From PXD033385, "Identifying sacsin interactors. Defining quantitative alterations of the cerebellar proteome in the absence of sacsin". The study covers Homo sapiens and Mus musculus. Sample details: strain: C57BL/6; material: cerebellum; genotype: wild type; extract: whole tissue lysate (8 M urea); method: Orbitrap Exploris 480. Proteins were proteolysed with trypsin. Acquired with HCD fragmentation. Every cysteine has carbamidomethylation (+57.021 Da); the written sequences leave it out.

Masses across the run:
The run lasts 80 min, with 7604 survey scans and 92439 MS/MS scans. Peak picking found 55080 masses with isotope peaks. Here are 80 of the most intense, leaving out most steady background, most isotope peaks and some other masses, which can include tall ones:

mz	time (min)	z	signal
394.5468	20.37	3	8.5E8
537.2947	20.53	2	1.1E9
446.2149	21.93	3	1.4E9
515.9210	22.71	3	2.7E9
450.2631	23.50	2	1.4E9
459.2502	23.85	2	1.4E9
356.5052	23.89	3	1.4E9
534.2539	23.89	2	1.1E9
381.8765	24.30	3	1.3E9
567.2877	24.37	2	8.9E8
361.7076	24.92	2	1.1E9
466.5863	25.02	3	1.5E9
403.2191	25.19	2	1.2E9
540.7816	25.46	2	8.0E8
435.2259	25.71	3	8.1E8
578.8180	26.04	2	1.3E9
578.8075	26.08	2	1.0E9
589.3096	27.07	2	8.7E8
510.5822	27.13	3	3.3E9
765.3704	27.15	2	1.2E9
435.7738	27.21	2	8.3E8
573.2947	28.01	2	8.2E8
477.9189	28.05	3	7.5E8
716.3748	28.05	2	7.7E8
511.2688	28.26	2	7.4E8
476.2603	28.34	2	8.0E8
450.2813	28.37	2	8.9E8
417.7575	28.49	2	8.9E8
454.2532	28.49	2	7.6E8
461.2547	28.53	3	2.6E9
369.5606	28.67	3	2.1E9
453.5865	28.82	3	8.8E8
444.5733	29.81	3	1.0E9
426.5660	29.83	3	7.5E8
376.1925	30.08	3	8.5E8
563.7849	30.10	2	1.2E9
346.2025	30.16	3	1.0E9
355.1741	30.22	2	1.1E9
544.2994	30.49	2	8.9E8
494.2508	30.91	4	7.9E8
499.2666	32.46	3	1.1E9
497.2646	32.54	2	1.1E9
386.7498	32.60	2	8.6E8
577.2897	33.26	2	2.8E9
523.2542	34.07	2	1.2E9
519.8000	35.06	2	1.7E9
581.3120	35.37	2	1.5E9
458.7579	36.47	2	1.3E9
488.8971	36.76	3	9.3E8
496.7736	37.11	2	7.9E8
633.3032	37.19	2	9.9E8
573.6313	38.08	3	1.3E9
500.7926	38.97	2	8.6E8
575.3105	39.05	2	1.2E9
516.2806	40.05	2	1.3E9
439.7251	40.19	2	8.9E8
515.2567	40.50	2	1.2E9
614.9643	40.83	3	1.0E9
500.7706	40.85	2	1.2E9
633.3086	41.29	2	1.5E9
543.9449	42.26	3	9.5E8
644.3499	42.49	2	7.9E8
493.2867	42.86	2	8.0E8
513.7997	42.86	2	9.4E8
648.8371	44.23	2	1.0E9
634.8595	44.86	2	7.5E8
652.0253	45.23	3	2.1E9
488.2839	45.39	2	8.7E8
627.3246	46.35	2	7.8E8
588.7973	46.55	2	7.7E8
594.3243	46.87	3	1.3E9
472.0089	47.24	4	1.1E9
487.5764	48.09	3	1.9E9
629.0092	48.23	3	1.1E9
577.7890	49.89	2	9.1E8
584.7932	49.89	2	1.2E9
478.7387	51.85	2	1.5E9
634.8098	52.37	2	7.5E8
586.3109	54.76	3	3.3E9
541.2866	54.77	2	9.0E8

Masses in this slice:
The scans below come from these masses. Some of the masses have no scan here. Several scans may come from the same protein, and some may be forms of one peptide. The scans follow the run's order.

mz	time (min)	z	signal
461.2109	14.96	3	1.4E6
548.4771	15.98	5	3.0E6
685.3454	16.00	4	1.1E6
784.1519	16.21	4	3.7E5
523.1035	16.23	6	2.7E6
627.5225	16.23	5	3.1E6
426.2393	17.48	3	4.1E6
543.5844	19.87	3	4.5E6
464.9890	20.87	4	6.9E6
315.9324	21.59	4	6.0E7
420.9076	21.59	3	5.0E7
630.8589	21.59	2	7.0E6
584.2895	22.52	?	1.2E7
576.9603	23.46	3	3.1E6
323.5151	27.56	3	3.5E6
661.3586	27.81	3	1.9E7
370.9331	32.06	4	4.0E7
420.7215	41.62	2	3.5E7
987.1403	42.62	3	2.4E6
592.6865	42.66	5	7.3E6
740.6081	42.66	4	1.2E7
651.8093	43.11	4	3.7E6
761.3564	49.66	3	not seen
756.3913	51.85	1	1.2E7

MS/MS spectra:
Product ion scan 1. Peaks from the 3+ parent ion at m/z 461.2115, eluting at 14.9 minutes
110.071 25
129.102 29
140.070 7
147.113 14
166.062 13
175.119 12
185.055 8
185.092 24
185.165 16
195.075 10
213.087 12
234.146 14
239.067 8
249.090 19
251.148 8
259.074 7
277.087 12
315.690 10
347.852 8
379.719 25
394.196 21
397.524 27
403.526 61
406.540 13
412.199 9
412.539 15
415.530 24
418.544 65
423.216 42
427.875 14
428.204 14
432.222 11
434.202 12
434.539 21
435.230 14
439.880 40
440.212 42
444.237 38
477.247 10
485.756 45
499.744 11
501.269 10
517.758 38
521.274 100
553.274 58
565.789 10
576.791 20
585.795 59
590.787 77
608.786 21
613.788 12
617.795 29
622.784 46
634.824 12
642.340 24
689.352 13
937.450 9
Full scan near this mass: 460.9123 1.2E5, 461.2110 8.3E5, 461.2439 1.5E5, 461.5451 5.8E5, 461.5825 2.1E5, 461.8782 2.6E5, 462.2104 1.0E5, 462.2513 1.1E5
Fragment assignments: 175.119 y1; 315.690 y5^2; 379.719 y6^2; 444.237 y7^2; 517.758 y8^2; 553.274 y9^2; 617.795 y10^2; 412.199 y10^3; 277.087 b2; 435.230 y7-H2O^2; 485.756 y8-CH4SO^2; 521.274 y9-CH4SO^2; 585.795 y10-CH4SO^2; 608.786 y10-H2O^2; 213.087 b2-CH4SO; 259.074 b2-H2O; 249.090 a2; 439.880 prec-CH4SO^3; 440.212 prec-CH4SO^3 iso1
Putative peptide: M[Oxidation]EAM[Oxidation]EQERIGR
Probability correct: 0.99
Alternatives: nothing close

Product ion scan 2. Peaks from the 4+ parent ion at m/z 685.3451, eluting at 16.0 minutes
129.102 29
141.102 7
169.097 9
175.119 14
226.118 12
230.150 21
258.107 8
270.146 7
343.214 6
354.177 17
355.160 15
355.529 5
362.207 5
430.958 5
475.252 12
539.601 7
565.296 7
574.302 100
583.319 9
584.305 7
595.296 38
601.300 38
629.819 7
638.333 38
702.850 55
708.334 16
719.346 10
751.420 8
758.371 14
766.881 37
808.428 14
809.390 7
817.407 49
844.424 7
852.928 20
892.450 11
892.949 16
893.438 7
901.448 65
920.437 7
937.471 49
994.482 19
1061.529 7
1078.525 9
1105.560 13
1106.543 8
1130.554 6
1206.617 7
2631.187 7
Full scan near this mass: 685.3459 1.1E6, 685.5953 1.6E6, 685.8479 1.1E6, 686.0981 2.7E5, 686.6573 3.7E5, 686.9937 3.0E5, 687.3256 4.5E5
Fragment assignments: 175.119 y1; 343.214 y3; 362.207 y6^2; 475.252 y8^2; 574.302 y10^2; 638.333 y11^2; 702.850 y12^2; 766.881 y13^2; 817.407 y14^2; 852.928 y15^2; 901.448 y16^2; 601.300 y16^3; 994.482 y18^2; 1078.525 y20^2; 719.346 y20^3; 230.150 b2; 583.319 b5; 751.420 b7; 808.428 b8; 937.471 b9; 1105.560 b11; 1206.617 b12; 1130.554 y10-NH3; 565.296 y10-H2O^2; 629.819 y11-NH3^2; 758.371 y13-NH3^2; 844.424 y15-NH3^2; 892.450 y16-H2O^2; 892.949 y16-NH3^2; 920.437 b9-NH3; 595.296 b12-NH3^2; 141.102 internal PA-CO; 169.097 internal PA; 226.118 internal PQ; 258.107 internal QE; 270.146 internal PAT; 354.177 internal PQQ; 355.160 internal EQP
Putative peptide: TKPQQPAGEPATQEQPTPESRHPAR
Probability correct: 0.98
Alternatives: nothing close

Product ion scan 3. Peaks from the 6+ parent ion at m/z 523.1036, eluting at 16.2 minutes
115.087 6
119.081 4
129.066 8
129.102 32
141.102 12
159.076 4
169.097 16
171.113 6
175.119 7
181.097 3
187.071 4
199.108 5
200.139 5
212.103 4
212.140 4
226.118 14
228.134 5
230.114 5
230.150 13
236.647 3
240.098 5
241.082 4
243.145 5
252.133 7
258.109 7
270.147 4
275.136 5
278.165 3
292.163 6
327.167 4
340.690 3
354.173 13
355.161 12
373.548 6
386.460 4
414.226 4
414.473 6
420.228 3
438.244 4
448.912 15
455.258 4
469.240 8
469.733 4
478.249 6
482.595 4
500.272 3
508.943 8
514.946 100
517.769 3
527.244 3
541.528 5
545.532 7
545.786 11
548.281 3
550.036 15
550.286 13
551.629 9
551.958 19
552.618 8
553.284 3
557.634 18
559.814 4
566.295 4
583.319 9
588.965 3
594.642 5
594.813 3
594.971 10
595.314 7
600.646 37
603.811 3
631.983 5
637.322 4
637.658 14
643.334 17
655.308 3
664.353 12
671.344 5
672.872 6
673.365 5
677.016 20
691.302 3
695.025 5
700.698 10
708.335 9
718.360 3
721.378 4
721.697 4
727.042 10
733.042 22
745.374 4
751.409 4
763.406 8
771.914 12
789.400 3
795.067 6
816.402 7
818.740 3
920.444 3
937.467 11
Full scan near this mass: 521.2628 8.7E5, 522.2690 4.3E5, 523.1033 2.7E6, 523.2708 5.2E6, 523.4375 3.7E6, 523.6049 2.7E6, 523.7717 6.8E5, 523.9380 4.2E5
Compared with scan 2, this peptide measures about 395.23 Da heavier. Recurring here: scan 2's b2, b5, b7, b9 and y1. Moved by the same mass, divided by the ion's charge: that scan's y6^2 to 559.814 (y10^2 here), y8^2 to 672.872 (y12^2 here), y10^2 to 771.914 (y14^2 here), y16^3 to 733.042 (y20^3 here).
Fragment assignments: 175.119 y1; 559.814 y10^2; 373.548 y10^3; 672.872 y12^2; 448.912 y12^3; 482.595 y13^3; 771.914 y14^2; 514.946 y14^3; 557.634 y15^3; 600.646 y16^3; 643.334 y17^3; 677.016 y18^3; 700.698 y19^3; 733.042 y20^3; 795.067 y22^3; 818.740 y23^3; 230.150 b2; 455.258 b4; 228.134 b4^2; 583.319 b5; 292.163 b5^2; 340.690 b6^2; 751.409 b7; 937.467 b9; 469.240 b9^2; 517.769 b10^2; 553.284 b11^2; 603.811 b12^2; 664.353 y12-NH3^2; 763.406 y14-NH3^2; 212.140 b2-H2O; 566.295 b5-NH3; 920.444 b9-NH3; 129.066 internal AG; 141.102 internal PA-CO; 159.076 internal GE-CO; 169.097 internal PA; 171.113 internal PT-CO; 181.097 internal PT-H2O; 187.071 internal GE; 199.108 internal PT; 212.103 internal TQ-H2O; 226.118 internal PQ; 230.114 internal TQ; 240.098 internal QE-H2O; 258.109 internal QE; 327.167 internal QPT; 355.161 internal EQP; 478.249 internal SRHP; 527.244 internal PATQE; 655.308 internal PATQEQ
Putative peptide: TKPQQPAGEPATQEQPTPESRHPARAPAR
Probability correct: 0.99
Alternatives: nothing close

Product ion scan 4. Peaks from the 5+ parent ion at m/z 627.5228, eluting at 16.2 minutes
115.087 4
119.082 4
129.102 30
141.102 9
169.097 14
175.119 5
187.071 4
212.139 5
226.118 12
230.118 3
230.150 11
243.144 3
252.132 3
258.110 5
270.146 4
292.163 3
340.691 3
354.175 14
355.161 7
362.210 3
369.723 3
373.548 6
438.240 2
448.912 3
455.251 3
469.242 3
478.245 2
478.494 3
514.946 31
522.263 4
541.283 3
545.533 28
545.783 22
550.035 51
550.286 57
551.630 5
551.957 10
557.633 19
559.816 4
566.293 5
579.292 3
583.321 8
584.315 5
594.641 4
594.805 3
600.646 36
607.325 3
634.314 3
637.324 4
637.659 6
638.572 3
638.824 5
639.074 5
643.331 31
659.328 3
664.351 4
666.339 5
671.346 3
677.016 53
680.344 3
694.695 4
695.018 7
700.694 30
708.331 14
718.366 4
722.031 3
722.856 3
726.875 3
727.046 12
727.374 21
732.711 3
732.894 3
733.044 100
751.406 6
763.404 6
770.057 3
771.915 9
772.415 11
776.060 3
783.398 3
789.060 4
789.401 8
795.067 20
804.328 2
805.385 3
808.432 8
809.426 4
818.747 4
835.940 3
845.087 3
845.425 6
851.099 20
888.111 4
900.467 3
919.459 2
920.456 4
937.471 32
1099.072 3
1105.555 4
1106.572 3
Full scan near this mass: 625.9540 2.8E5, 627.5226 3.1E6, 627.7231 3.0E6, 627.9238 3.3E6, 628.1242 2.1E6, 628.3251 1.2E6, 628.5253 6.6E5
The same neutral mass as scan 3, in a different charge state and at about the same time. Recurring here: that scan's y15^3, y16^3, y17^3, y18^3, y19^3, y20^3, y22^3 and y23^3.
Fragment assignments: 175.119 y1; 369.723 y7^2; 559.816 y10^2; 373.548 y10^3; 448.912 y12^3; 771.915 y14^2; 514.946 y14^3; 835.940 y15^2; 557.633 y15^3; 900.467 y16^2; 600.646 y16^3; 643.331 y17^3; 677.016 y18^3; 700.694 y19^3; 1099.072 y20^2; 733.044 y20^3; 776.060 y21^3; 795.067 y22^3; 818.747 y23^3; 851.099 y24^3; 230.150 b2; 583.321 b5; 292.163 b5^2; 340.691 b6^2; 751.406 b7; 808.432 b8; 937.471 b9; 469.242 b9^2; 1105.555 b11; 664.351 y12-NH3^2; 763.404 y14-NH3^2; 212.139 b2-H2O; 438.240 b4-NH3; 566.293 b5-NH3; 919.459 b9-H2O; 920.456 b9-NH3; 594.805 b12-H2O^2; 659.328 b13-NH3^2; 141.102 internal PA-CO; 169.097 internal PA; 187.071 internal GE; 226.118 internal PQ; 252.132 internal PAT-H2O; 258.110 internal QE; 270.146 internal PAT; 354.175 internal PQQ; 355.161 internal EQP; 522.263 internal PQQPA; 579.292 internal PQQPAG; 772.415 y14^2 iso1
Putative peptide: TKPQQPAGEPATQEQPTPESRHPARAPAR
Probability correct: 0.99
Alternatives: nothing close

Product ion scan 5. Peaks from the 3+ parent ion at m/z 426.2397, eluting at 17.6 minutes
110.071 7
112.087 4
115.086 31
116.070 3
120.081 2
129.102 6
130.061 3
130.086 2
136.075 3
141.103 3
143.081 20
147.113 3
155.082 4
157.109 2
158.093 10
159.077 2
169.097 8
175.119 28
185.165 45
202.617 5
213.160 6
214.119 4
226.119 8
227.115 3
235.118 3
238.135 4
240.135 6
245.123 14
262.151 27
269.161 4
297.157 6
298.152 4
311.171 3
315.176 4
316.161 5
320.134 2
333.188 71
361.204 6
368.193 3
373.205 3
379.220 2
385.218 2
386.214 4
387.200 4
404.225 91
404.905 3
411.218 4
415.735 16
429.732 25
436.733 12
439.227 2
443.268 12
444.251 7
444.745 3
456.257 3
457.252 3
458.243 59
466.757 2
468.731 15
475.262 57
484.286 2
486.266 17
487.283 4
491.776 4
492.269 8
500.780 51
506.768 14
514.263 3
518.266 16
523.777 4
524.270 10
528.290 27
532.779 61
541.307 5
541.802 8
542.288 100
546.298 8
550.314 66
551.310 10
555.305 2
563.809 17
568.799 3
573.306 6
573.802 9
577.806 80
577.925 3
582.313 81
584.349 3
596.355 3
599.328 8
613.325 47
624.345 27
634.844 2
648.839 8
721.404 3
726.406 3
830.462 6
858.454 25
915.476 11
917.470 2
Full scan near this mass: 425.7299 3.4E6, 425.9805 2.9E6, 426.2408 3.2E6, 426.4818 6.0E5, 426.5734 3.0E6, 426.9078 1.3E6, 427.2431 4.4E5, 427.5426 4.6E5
Fragment assignments: 147.113 y1; 475.262 y7^2; 532.779 y8^2; 582.313 y9^2; 213.160 b2; 484.286 b4; 726.406 b6; 129.102 y1-H2O; 130.086 y1-NH3; 443.268 y7-CH4SO^2; 466.757 y7-NH3^2; 500.780 y8-CH4SO^2; 523.777 y8-H2O^2; 524.270 y8-NH3^2; 550.314 y9-CH4SO^2; 573.306 y9-H2O^2; 573.802 y9-NH3^2; 185.165 a2; 404.905 prec-CH4SO^3; 112.087 immonium R-NH3
Putative peptide: LVDRLETM[Oxidation]RK
Probability correct: 0.98
Alternatives: nothing close

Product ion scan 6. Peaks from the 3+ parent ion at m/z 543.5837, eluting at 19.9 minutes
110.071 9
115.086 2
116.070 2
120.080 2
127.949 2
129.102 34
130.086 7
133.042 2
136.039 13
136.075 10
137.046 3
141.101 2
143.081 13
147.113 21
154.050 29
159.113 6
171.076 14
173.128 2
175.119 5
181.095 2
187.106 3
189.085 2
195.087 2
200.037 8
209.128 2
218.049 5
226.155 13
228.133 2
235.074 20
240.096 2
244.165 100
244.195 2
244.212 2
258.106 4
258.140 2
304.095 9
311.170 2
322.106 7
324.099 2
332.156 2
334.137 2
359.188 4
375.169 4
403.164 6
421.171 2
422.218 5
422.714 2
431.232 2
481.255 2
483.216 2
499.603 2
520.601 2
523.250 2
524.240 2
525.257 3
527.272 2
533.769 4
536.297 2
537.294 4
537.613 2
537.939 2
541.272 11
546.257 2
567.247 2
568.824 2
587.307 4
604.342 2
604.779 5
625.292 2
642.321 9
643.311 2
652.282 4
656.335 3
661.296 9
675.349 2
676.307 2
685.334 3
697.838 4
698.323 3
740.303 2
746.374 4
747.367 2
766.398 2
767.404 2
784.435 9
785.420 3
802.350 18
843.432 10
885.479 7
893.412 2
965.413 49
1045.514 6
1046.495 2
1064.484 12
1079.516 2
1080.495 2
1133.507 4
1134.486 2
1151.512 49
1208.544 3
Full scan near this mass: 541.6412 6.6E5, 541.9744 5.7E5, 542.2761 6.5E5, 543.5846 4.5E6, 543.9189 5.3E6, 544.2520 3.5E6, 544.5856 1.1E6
Fragment assignments: 147.113 y1; 244.165 y2; 359.188 y3; 784.435 y7; 885.479 y8; 1045.514 y9; 523.250 y9^2; 604.779 y10^2; 697.838 y12^2; 235.074 b2; 322.106 b3; 421.171 b4; 129.102 y1-H2O; 130.086 y1-NH3; 226.155 y2-H2O; 767.404 y7-NH3; 171.076 b2-CH4SO; 258.106 b3-CH4SO; 304.095 b3-H2O; 403.164 b4-H2O; 541.272 internal PTRAD; 133.042 immonium C(cam); 136.075 immonium Y
Putative peptide: SM[Oxidation]SVYCTPTRADPK
Probability correct: 0.99
Alternatives: nothing close

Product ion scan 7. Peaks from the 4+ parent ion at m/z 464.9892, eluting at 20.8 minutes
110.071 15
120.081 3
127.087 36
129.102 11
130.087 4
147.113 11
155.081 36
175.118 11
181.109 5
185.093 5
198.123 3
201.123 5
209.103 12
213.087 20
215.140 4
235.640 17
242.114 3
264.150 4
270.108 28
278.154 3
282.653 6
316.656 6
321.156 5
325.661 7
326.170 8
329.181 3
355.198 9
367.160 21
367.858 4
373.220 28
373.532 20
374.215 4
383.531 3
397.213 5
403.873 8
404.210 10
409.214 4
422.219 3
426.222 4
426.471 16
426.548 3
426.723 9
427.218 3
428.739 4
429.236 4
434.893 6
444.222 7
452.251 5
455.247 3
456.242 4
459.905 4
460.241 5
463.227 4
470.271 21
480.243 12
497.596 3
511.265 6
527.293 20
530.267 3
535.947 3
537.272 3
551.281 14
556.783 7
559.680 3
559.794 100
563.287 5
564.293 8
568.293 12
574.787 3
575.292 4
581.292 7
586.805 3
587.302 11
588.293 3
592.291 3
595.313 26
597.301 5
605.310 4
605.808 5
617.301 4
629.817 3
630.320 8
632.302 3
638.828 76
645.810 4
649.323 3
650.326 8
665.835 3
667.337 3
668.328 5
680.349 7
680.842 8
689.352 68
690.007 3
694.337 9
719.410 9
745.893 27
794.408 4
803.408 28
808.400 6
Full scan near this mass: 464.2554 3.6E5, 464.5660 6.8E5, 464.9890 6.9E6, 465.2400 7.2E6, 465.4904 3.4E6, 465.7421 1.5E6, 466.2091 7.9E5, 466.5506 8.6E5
Fragment assignments: 175.118 y1; 373.220 y3; 470.271 y4; 235.640 y4^2; 527.293 y5; 264.150 y5^2; 808.400 y8; 511.265 y10^2; 559.794 y11^2; 373.532 y11^3; 595.313 y12^2; 397.213 y12^3; 638.828 y13^2; 426.222 y13^3; 689.352 y14^2; 459.905 y14^3; 745.893 y15^2; 497.596 y15^3; 803.408 y16^2; 535.947 y16^3; 568.293 y17^3; 426.471 y17^4; 587.302 y18^3; 155.081 b2; 367.160 b4; 480.243 b5; 581.292 b6; 668.328 b7; 597.301 b13^2; 665.835 b14^2; 444.222 b14^3; 694.337 b15^2; 463.227 b15^3; 551.281 y11-NH3^2; 586.805 y12-NH3^2; 629.817 y13-H2O^2; 630.320 y13-NH3^2; 680.349 y14-H2O^2; 680.842 y14-NH3^2; 794.408 y16-H2O^2; 563.287 b6-H2O; 588.293 b13-H2O^2; 127.087 a2; 452.251 a5; 185.093 internal PD-CO; 213.087 internal PD; 215.140 internal LT; 270.108 internal GPD; 326.170 internal PDL; 427.218 internal PDLT; 592.291 internal PGRGSH; 110.071 immonium H; 426.723 y17^4 iso1; 460.241 y14^3 iso1
Putative peptide: PGPDLTSAPGRGSHGPPTR
Probability correct: 0.99
Alternatives: nothing close

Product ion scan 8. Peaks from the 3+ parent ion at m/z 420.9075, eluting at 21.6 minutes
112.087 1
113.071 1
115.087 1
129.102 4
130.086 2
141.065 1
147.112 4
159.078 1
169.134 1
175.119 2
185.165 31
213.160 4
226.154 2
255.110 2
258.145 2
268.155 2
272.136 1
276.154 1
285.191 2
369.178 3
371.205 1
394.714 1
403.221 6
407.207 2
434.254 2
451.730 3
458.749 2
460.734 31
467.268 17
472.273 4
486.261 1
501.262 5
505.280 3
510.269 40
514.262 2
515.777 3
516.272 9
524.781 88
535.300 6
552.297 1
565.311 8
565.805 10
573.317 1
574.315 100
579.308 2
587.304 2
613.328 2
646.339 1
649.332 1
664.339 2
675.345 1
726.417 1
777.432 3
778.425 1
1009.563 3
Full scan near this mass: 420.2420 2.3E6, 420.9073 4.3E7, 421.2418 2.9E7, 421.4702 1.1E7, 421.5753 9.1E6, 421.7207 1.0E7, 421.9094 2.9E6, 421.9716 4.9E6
Relative to scan 5, this peptide measures about 16.00 Da lighter. Recurring here: scan 5's b2, b6 and y1. Shifted by that mass, divided by the ion's charge: that scan's y7^2 to 467.268, y8^2 to 524.781, y9^2 to 574.315.
Fragment assignments: 147.112 y1; 434.254 y3; 535.300 y4; 268.155 y4^2; 664.339 y5; 777.432 y6; 467.268 y7^2; 524.781 y8^2; 574.315 y9^2; 213.160 b2; 726.417 b6; 129.102 y1-H2O; 130.086 y1-NH3; 646.339 y5-H2O; 458.749 y7-NH3^2; 515.777 y8-H2O^2; 516.272 y8-NH3^2; 565.311 y9-H2O^2; 565.805 y9-NH3^2; 185.165 a2; 272.136 internal DR; 371.205 internal VDR; 514.262 internal DRLE; 112.087 immonium R-NH3
Putative peptide: LVDRLETMRK
Probability correct: 0.99
Alternatives: nothing close

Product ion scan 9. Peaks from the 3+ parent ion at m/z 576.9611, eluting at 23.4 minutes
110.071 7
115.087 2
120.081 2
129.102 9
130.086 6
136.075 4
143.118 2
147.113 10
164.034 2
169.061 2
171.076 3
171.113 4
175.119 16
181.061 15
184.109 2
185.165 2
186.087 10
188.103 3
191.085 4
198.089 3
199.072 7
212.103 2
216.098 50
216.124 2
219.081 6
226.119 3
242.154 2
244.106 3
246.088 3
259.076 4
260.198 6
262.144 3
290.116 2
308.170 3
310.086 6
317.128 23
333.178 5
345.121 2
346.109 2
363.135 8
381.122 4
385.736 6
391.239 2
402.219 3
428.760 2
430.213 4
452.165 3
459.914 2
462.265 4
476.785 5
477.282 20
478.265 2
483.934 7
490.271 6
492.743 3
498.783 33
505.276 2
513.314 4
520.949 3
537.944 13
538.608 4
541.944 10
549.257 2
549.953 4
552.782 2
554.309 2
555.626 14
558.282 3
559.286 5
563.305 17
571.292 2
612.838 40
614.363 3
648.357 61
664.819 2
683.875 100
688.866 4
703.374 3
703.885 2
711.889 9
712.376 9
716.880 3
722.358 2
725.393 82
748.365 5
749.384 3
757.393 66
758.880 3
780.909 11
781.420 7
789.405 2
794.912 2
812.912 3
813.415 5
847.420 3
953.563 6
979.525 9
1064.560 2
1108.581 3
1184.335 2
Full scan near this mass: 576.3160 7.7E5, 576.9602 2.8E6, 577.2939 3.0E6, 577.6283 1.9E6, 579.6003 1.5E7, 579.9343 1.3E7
Fragment assignments: 175.119 y1; 513.314 y4; 614.363 y5; 385.736 y6^2; 498.783 y8^2; 563.305 y9^2; 612.838 y10^2; 648.357 y11^2; 683.875 y12^2; 757.393 y13^2; 216.098 b2; 363.135 b3; 979.525 y8-NH3; 490.271 y8-NH3^2; 1108.581 y9-NH3; 725.393 y13-CH4SO^2; 812.912 y14-NH3^2; 198.089 b2-H2O; 199.072 b2-NH3; 345.121 b3-H2O; 346.109 b3-NH3; 549.257 b10-H2O^2; 188.103 a2; 555.626 prec-CH4SO^3; 143.118 internal AV-CO; 171.113 internal AV; 191.085 internal M[Oxidation]A-CO; 219.081 internal M[Oxidation]A; 290.116 internal M[Oxidation]AA; 813.415 y14-NH3^2 iso1
Putative peptide: SQM[Oxidation]AAVEPERTPLQR
Probability correct: 0.99
Alternatives: nothing close

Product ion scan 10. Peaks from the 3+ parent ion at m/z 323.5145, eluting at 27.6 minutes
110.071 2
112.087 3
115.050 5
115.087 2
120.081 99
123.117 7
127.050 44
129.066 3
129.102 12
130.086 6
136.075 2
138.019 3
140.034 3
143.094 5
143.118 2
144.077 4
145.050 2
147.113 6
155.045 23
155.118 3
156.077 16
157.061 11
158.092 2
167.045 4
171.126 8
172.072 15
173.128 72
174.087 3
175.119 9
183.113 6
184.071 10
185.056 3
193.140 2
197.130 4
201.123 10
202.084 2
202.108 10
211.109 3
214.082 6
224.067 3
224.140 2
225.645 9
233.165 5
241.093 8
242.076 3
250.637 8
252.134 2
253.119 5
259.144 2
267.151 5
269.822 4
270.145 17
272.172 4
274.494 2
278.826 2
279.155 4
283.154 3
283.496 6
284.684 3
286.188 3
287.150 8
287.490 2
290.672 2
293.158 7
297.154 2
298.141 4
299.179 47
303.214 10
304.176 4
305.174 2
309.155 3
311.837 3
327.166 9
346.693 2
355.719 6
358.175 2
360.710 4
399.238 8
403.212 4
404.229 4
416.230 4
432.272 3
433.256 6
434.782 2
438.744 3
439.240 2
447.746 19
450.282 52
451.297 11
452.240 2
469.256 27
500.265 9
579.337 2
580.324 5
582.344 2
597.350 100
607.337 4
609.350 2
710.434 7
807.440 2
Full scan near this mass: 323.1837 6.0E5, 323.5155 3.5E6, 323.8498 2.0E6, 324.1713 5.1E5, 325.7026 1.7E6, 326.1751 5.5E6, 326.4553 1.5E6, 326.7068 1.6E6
Fragment assignments: 147.113 y1; 303.214 y2; 450.282 y3; 225.645 y3^2; 597.350 y4; 299.179 y4^2; 710.434 y5; 355.719 y5^2; 399.238 y6^2; 172.072 b2; 129.102 y1-H2O; 130.086 y1-NH3; 286.188 y2-NH3; 432.272 y3-H2O; 433.256 y3-NH3; 579.337 y4-H2O; 580.324 y4-NH3; 447.746 y7-NH3^2; 155.045 b2-NH3; 241.093 b3-H2O; 242.076 b3-NH3; 144.077 a2; 173.128 internal SL-CO; 174.087 internal NS-CO; 183.113 internal SL-H2O; 184.071 internal NS-H2O; 201.123 internal SL; 202.084 internal NS; 304.176 internal FR; 112.087 immonium R-NH3; 120.081 immonium F
Putative peptide: GNSLFFRK
Probability correct: 0.99
Alternatives: nothing close

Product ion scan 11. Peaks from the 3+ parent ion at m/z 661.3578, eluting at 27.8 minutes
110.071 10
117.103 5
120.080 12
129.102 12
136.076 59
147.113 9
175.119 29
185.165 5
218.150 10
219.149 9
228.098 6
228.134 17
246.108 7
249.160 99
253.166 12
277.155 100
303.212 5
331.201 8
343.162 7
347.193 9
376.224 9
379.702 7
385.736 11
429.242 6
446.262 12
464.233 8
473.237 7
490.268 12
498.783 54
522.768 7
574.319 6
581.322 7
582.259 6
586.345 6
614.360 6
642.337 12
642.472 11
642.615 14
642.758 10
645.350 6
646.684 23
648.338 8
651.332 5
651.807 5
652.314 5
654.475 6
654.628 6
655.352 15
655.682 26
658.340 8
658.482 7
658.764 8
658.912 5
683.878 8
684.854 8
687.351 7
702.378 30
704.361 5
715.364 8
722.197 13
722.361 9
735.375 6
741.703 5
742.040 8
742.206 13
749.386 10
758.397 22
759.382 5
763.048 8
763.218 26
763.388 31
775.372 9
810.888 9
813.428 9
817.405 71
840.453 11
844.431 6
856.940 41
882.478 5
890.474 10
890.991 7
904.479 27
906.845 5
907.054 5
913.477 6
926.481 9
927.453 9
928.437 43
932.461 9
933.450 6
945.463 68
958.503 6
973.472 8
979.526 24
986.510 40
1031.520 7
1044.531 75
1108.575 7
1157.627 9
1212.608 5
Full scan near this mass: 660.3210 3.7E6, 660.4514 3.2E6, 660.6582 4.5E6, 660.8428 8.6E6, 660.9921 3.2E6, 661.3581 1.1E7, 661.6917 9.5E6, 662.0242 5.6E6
Compared with scan 9, this peptide measures about 253.19 Da heavier. The peaks in common include that scan's y1, y5, y6^2, y8^2 and y12^2.
Fragment assignments: 175.119 y1; 614.360 y5; 385.736 y6^2; 498.783 y8^2; 683.878 y12^2; 749.386 y13^2; 813.428 y14^2; 856.940 y15^2; 687.351 b6; 758.397 b7; 379.702 b7^2; 429.242 b8^2; 986.510 b9; 1212.608 b11; 684.854 b12^2; 735.375 b13^2; 840.453 b15^2; 904.479 b16^2; 882.478 y7-NH3; 979.526 y8-NH3; 490.268 y8-NH3^2; 1108.575 y9-NH3; 926.481 y16-NH3^2; 253.166 b2-NH3; 655.352 prec-H2O^3; 655.682 prec-NH3^3
Putative peptide: IRSQMAAVEPERTPLQR
Probability correct: 0.99
Alternatives: nothing close

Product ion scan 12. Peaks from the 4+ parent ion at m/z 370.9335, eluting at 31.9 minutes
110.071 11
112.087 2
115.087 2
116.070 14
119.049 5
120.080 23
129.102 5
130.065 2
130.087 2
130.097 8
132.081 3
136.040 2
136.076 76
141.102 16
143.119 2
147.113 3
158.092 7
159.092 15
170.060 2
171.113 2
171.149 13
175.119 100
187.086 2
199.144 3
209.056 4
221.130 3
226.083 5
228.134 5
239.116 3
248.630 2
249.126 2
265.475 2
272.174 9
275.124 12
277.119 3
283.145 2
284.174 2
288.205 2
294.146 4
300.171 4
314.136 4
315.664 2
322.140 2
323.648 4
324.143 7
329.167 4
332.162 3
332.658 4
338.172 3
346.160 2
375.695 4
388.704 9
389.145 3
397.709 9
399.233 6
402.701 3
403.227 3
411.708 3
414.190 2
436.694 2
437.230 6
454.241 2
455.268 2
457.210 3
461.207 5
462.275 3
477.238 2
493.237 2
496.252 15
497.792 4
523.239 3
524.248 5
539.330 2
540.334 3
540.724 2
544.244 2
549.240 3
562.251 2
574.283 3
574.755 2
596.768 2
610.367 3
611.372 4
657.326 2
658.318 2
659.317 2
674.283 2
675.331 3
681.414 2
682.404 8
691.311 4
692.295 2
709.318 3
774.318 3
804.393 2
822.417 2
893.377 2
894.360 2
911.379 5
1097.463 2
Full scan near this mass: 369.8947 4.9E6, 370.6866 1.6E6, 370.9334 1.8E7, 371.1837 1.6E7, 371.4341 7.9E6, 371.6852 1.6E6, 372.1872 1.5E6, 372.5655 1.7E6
Fragment assignments: no assignments
Putative peptide: no confident match

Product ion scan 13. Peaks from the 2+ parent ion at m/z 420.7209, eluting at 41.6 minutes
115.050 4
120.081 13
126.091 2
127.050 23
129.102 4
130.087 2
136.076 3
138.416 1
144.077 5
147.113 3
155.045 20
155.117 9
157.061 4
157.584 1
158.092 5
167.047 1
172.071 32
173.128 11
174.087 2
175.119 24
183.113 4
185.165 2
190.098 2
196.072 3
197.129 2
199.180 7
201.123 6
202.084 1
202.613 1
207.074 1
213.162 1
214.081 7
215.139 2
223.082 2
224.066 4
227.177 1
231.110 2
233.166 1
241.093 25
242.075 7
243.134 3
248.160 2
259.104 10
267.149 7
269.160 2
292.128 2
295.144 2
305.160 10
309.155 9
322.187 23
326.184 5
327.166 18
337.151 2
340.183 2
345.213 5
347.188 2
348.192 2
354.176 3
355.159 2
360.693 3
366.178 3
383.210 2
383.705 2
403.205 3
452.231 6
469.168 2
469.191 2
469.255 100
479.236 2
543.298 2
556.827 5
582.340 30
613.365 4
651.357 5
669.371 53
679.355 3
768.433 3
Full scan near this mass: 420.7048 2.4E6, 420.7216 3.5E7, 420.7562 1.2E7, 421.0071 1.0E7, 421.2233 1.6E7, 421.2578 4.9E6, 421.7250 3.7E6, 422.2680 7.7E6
Relative to scan 10, the neutral mass is about 128.09 Da lighter. The peaks in common include that scan's b2. Shifted by that mass: that scan's y2 to 175.119 (y1 here), y3 to 322.187 (y2 here), y4 to 469.255 (y3 here), y5 to 582.340 (y4 here).
Fragment assignments: 175.119 y1; 322.187 y2; 469.255 y3; 582.340 y4; 669.371 y5; 172.071 b2; 259.104 b3; 158.092 y1-NH3; 305.160 y2-NH3; 452.231 y3-NH3; 651.357 y5-H2O; 326.184 y5-H2O^2; 155.045 b2-NH3; 241.093 b3-H2O; 242.075 b3-NH3; 354.176 b4-H2O; 355.159 b4-NH3; 144.077 a2; 231.110 a3; 173.128 internal SL-CO; 174.087 internal NS-CO; 183.113 internal SL-H2O; 201.123 internal SL; 202.084 internal NS; 267.149 internal FF-CO; 295.144 internal FF; 348.192 internal SLF; 120.081 immonium F
Putative peptide: GNSLFFR
Probability correct: 0.95
Alternatives: nothing close

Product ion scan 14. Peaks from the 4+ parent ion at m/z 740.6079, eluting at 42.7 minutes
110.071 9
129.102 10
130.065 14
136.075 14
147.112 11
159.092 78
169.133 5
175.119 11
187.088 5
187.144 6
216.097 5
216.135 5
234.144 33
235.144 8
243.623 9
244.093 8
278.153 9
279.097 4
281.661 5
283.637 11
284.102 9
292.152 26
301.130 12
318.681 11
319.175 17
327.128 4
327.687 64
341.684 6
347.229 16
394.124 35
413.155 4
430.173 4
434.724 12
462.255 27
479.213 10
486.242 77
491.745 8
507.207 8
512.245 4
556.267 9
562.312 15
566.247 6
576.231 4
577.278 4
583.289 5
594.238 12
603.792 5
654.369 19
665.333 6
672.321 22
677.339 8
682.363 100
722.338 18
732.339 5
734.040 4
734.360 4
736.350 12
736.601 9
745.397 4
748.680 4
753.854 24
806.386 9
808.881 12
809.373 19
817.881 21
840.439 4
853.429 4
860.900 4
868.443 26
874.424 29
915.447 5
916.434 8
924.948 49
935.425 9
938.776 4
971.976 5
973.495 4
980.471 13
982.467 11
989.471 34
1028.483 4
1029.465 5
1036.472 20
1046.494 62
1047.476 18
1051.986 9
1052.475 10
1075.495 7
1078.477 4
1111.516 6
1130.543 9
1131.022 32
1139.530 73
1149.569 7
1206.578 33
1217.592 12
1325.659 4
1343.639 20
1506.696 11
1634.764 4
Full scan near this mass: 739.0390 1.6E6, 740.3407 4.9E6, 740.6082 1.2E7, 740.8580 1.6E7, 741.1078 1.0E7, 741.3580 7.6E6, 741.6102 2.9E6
Fragment assignments: 147.112 y1; 562.312 y4; 281.661 y4^2; 677.339 y5; 806.386 y6; 935.425 y7; 1036.472 y8; 1206.578 y10; 603.792 y10^2; 1343.639 y11; 672.321 y11^2; 1506.696 y12; 753.854 y12^2; 1634.764 y13; 817.881 y13^2; 874.424 y14^2; 924.948 y15^2; 989.471 y16^2; 1046.494 y17^2; 1139.530 y18^2; 915.447 y22^3; 216.097 b2; 486.242 b4; 243.623 b4^2; 583.289 b5; 292.152 b5^2; 682.363 b6; 341.684 b6^2; 868.443 b7; 434.724 b7^2; 491.745 b8^2; 1111.516 b9; 556.267 b9^2; 1325.659 b11; 129.102 y1-H2O; 809.373 y13-NH3^2; 916.434 y15-NH3^2; 980.471 y16-H2O^2; 1131.022 y18-NH3^2; 283.637 b5-NH3^2; 665.333 b6-NH3; 654.369 a6; 736.350 prec-NH3^4; 244.093 internal NE; 301.130 internal WN; 430.173 internal WNE; 110.071 immonium H; 136.075 immonium Y; 159.092 immonium W; 736.601 prec-NH3^4 iso1
Putative peptide: NTRNPVWNETLQYHGITEEDMQRK
Probability correct: 0.99
Alternatives: nothing close

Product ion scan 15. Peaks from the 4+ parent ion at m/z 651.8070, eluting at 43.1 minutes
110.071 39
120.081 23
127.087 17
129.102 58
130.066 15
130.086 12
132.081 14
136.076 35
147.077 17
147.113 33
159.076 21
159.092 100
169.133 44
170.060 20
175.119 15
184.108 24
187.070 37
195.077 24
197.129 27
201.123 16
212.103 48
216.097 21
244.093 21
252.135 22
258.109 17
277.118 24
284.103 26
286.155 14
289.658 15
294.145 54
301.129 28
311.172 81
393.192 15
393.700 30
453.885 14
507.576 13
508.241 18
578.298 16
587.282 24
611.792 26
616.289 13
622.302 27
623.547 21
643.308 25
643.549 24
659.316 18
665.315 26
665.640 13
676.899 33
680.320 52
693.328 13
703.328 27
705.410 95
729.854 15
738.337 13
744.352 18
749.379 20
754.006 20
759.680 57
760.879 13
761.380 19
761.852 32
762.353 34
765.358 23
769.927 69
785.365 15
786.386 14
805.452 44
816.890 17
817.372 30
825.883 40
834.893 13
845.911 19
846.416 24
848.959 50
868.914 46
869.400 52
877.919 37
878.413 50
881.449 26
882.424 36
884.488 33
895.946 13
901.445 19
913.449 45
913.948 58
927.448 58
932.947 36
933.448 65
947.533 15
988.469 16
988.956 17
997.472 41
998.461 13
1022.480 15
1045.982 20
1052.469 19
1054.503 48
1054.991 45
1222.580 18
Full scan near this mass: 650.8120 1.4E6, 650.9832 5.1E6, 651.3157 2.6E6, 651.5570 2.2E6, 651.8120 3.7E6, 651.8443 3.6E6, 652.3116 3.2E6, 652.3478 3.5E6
Fragment assignments: 147.113 y1; 289.658 y4^2; 693.328 y5; 1052.469 y8; 1222.580 y10; 611.792 y10^2; 680.320 y11^2; 453.885 y11^3; 761.852 y12^2; 508.241 y12^3; 825.883 y13^2; 882.424 y14^2; 932.947 y15^2; 622.302 y15^3; 997.472 y16^2; 665.315 y16^3; 1054.503 y17^2; 703.328 y17^3; 765.358 y18^3; 212.103 b2; 311.172 b3; 129.102 y1-H2O; 130.086 y1-NH3; 729.854 y12-CH4SO^2; 817.372 y13-NH3^2; 988.469 y16-H2O^2; 988.956 y16-NH3^2; 1045.982 y17-NH3^2; 195.077 b2-NH3; 294.145 b3-NH3; 184.108 a2; 110.071 immonium H; 136.076 immonium Y; 159.092 immonium W; 762.353 y12^2 iso1; 933.448 y15^2 iso1
Putative peptide: NPVWNETLQYHGITEEDM[Oxidation]QRK
Probability correct: 0.99
Alternatives: nothing close

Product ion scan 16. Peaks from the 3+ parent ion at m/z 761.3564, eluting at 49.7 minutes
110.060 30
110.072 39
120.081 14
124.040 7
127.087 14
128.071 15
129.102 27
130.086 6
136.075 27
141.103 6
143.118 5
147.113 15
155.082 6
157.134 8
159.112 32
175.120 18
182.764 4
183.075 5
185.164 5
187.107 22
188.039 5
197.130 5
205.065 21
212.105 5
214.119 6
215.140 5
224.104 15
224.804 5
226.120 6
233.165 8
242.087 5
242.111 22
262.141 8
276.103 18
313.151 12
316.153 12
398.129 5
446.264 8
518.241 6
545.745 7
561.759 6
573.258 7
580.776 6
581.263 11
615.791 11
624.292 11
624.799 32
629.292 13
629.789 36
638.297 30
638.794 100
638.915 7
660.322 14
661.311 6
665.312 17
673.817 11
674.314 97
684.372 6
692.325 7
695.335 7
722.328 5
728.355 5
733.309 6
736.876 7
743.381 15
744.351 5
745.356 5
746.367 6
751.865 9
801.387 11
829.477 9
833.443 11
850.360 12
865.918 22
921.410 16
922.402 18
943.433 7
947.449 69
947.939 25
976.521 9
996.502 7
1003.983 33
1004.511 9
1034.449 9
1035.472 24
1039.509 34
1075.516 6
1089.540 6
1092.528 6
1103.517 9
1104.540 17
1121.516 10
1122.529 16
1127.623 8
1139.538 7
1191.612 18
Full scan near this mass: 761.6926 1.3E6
Fragment assignments: 175.120 y1; 661.311 y5; 736.876 y12^2; 801.387 y13^2; 865.918 y14^2; 947.449 y15^2; 1003.983 y16^2; 1039.509 y17^2; 205.065 b2; 276.103 b3; 728.355 y12-NH3^2; 212.105 b3-CH4SO; 136.075 immonium Y
Putative peptide: GM[Oxidation]ALYEEEQVERIGDIEER
Probability correct: 0.90
Alternatives: nothing close

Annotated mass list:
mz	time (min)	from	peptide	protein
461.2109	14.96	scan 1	M[Oxidation]EAM[Oxidation]EQERIGR	Rph3a
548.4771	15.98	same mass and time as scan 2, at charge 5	TKPQQPAGEPATQEQPTPESRHPAR	Rph3a
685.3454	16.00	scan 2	TKPQQPAGEPATQEQPTPESRHPAR	Rph3a
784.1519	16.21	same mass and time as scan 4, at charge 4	TKPQQPAGEPATQEQPTPESRHPARAPAR	Rph3a
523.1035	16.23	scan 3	TKPQQPAGEPATQEQPTPESRHPARAPAR	Rph3a
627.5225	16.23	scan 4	TKPQQPAGEPATQEQPTPESRHPARAPAR	Rph3a
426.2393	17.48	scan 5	LVDRLETM[Oxidation]RK	Rph3a
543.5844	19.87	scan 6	SM[Oxidation]SVYCTPTRADPK	Atp2a3
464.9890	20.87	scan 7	PGPDLTSAPGRGSHGPPTR	Rph3a
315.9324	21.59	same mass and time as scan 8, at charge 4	LVDRLETMRK	Rph3a
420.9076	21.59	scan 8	LVDRLETMRK	Rph3a
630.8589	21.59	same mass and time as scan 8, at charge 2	LVDRLETMRK	Rph3a
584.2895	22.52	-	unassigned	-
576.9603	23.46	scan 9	SQM[Oxidation]AAVEPERTPLQR	Atp2a3
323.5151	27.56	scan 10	GNSLFFRK	Mtch2
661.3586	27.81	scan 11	IRSQMAAVEPERTPLQR	Atp2a3
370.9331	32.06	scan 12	unassigned	-
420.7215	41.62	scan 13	GNSLFFR	Mtch2
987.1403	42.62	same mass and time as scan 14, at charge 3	NTRNPVWNETLQYHGITEEDMQRK	Rph3a
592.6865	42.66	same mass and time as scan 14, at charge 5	NTRNPVWNETLQYHGITEEDMQRK	Rph3a
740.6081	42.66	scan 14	NTRNPVWNETLQYHGITEEDMQRK	Rph3a
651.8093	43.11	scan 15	NPVWNETLQYHGITEEDM[Oxidation]QRK	Rph3a
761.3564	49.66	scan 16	GM[Oxidation]ALYEEEQVERIGDIEER	Rph3a
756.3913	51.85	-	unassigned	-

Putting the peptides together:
- Scans 1, 2, 3, 4, 5, 7, 8, 14, 15 and 16: 8 peptides of Rabphilin-3A (Rph3a, P47708). These scans cover residues 64-84, 172-200, 213-231, 440-463 and 520-538 of its 681 residues.
- Scans 6, 9 and 11: 3 peptides of Sarcoplasmic/endoplasmic reticulum calcium ATPase 3 (Atp2a3, Q64518). These scans cover residues 235-251 and 493-506 of its 999 residues.
- Scans 10 and 13: 2 peptides of Mitochondrial carrier homolog 2 (Mtch2, Q791V5). These scans cover residues 281-288 of its 303 residues.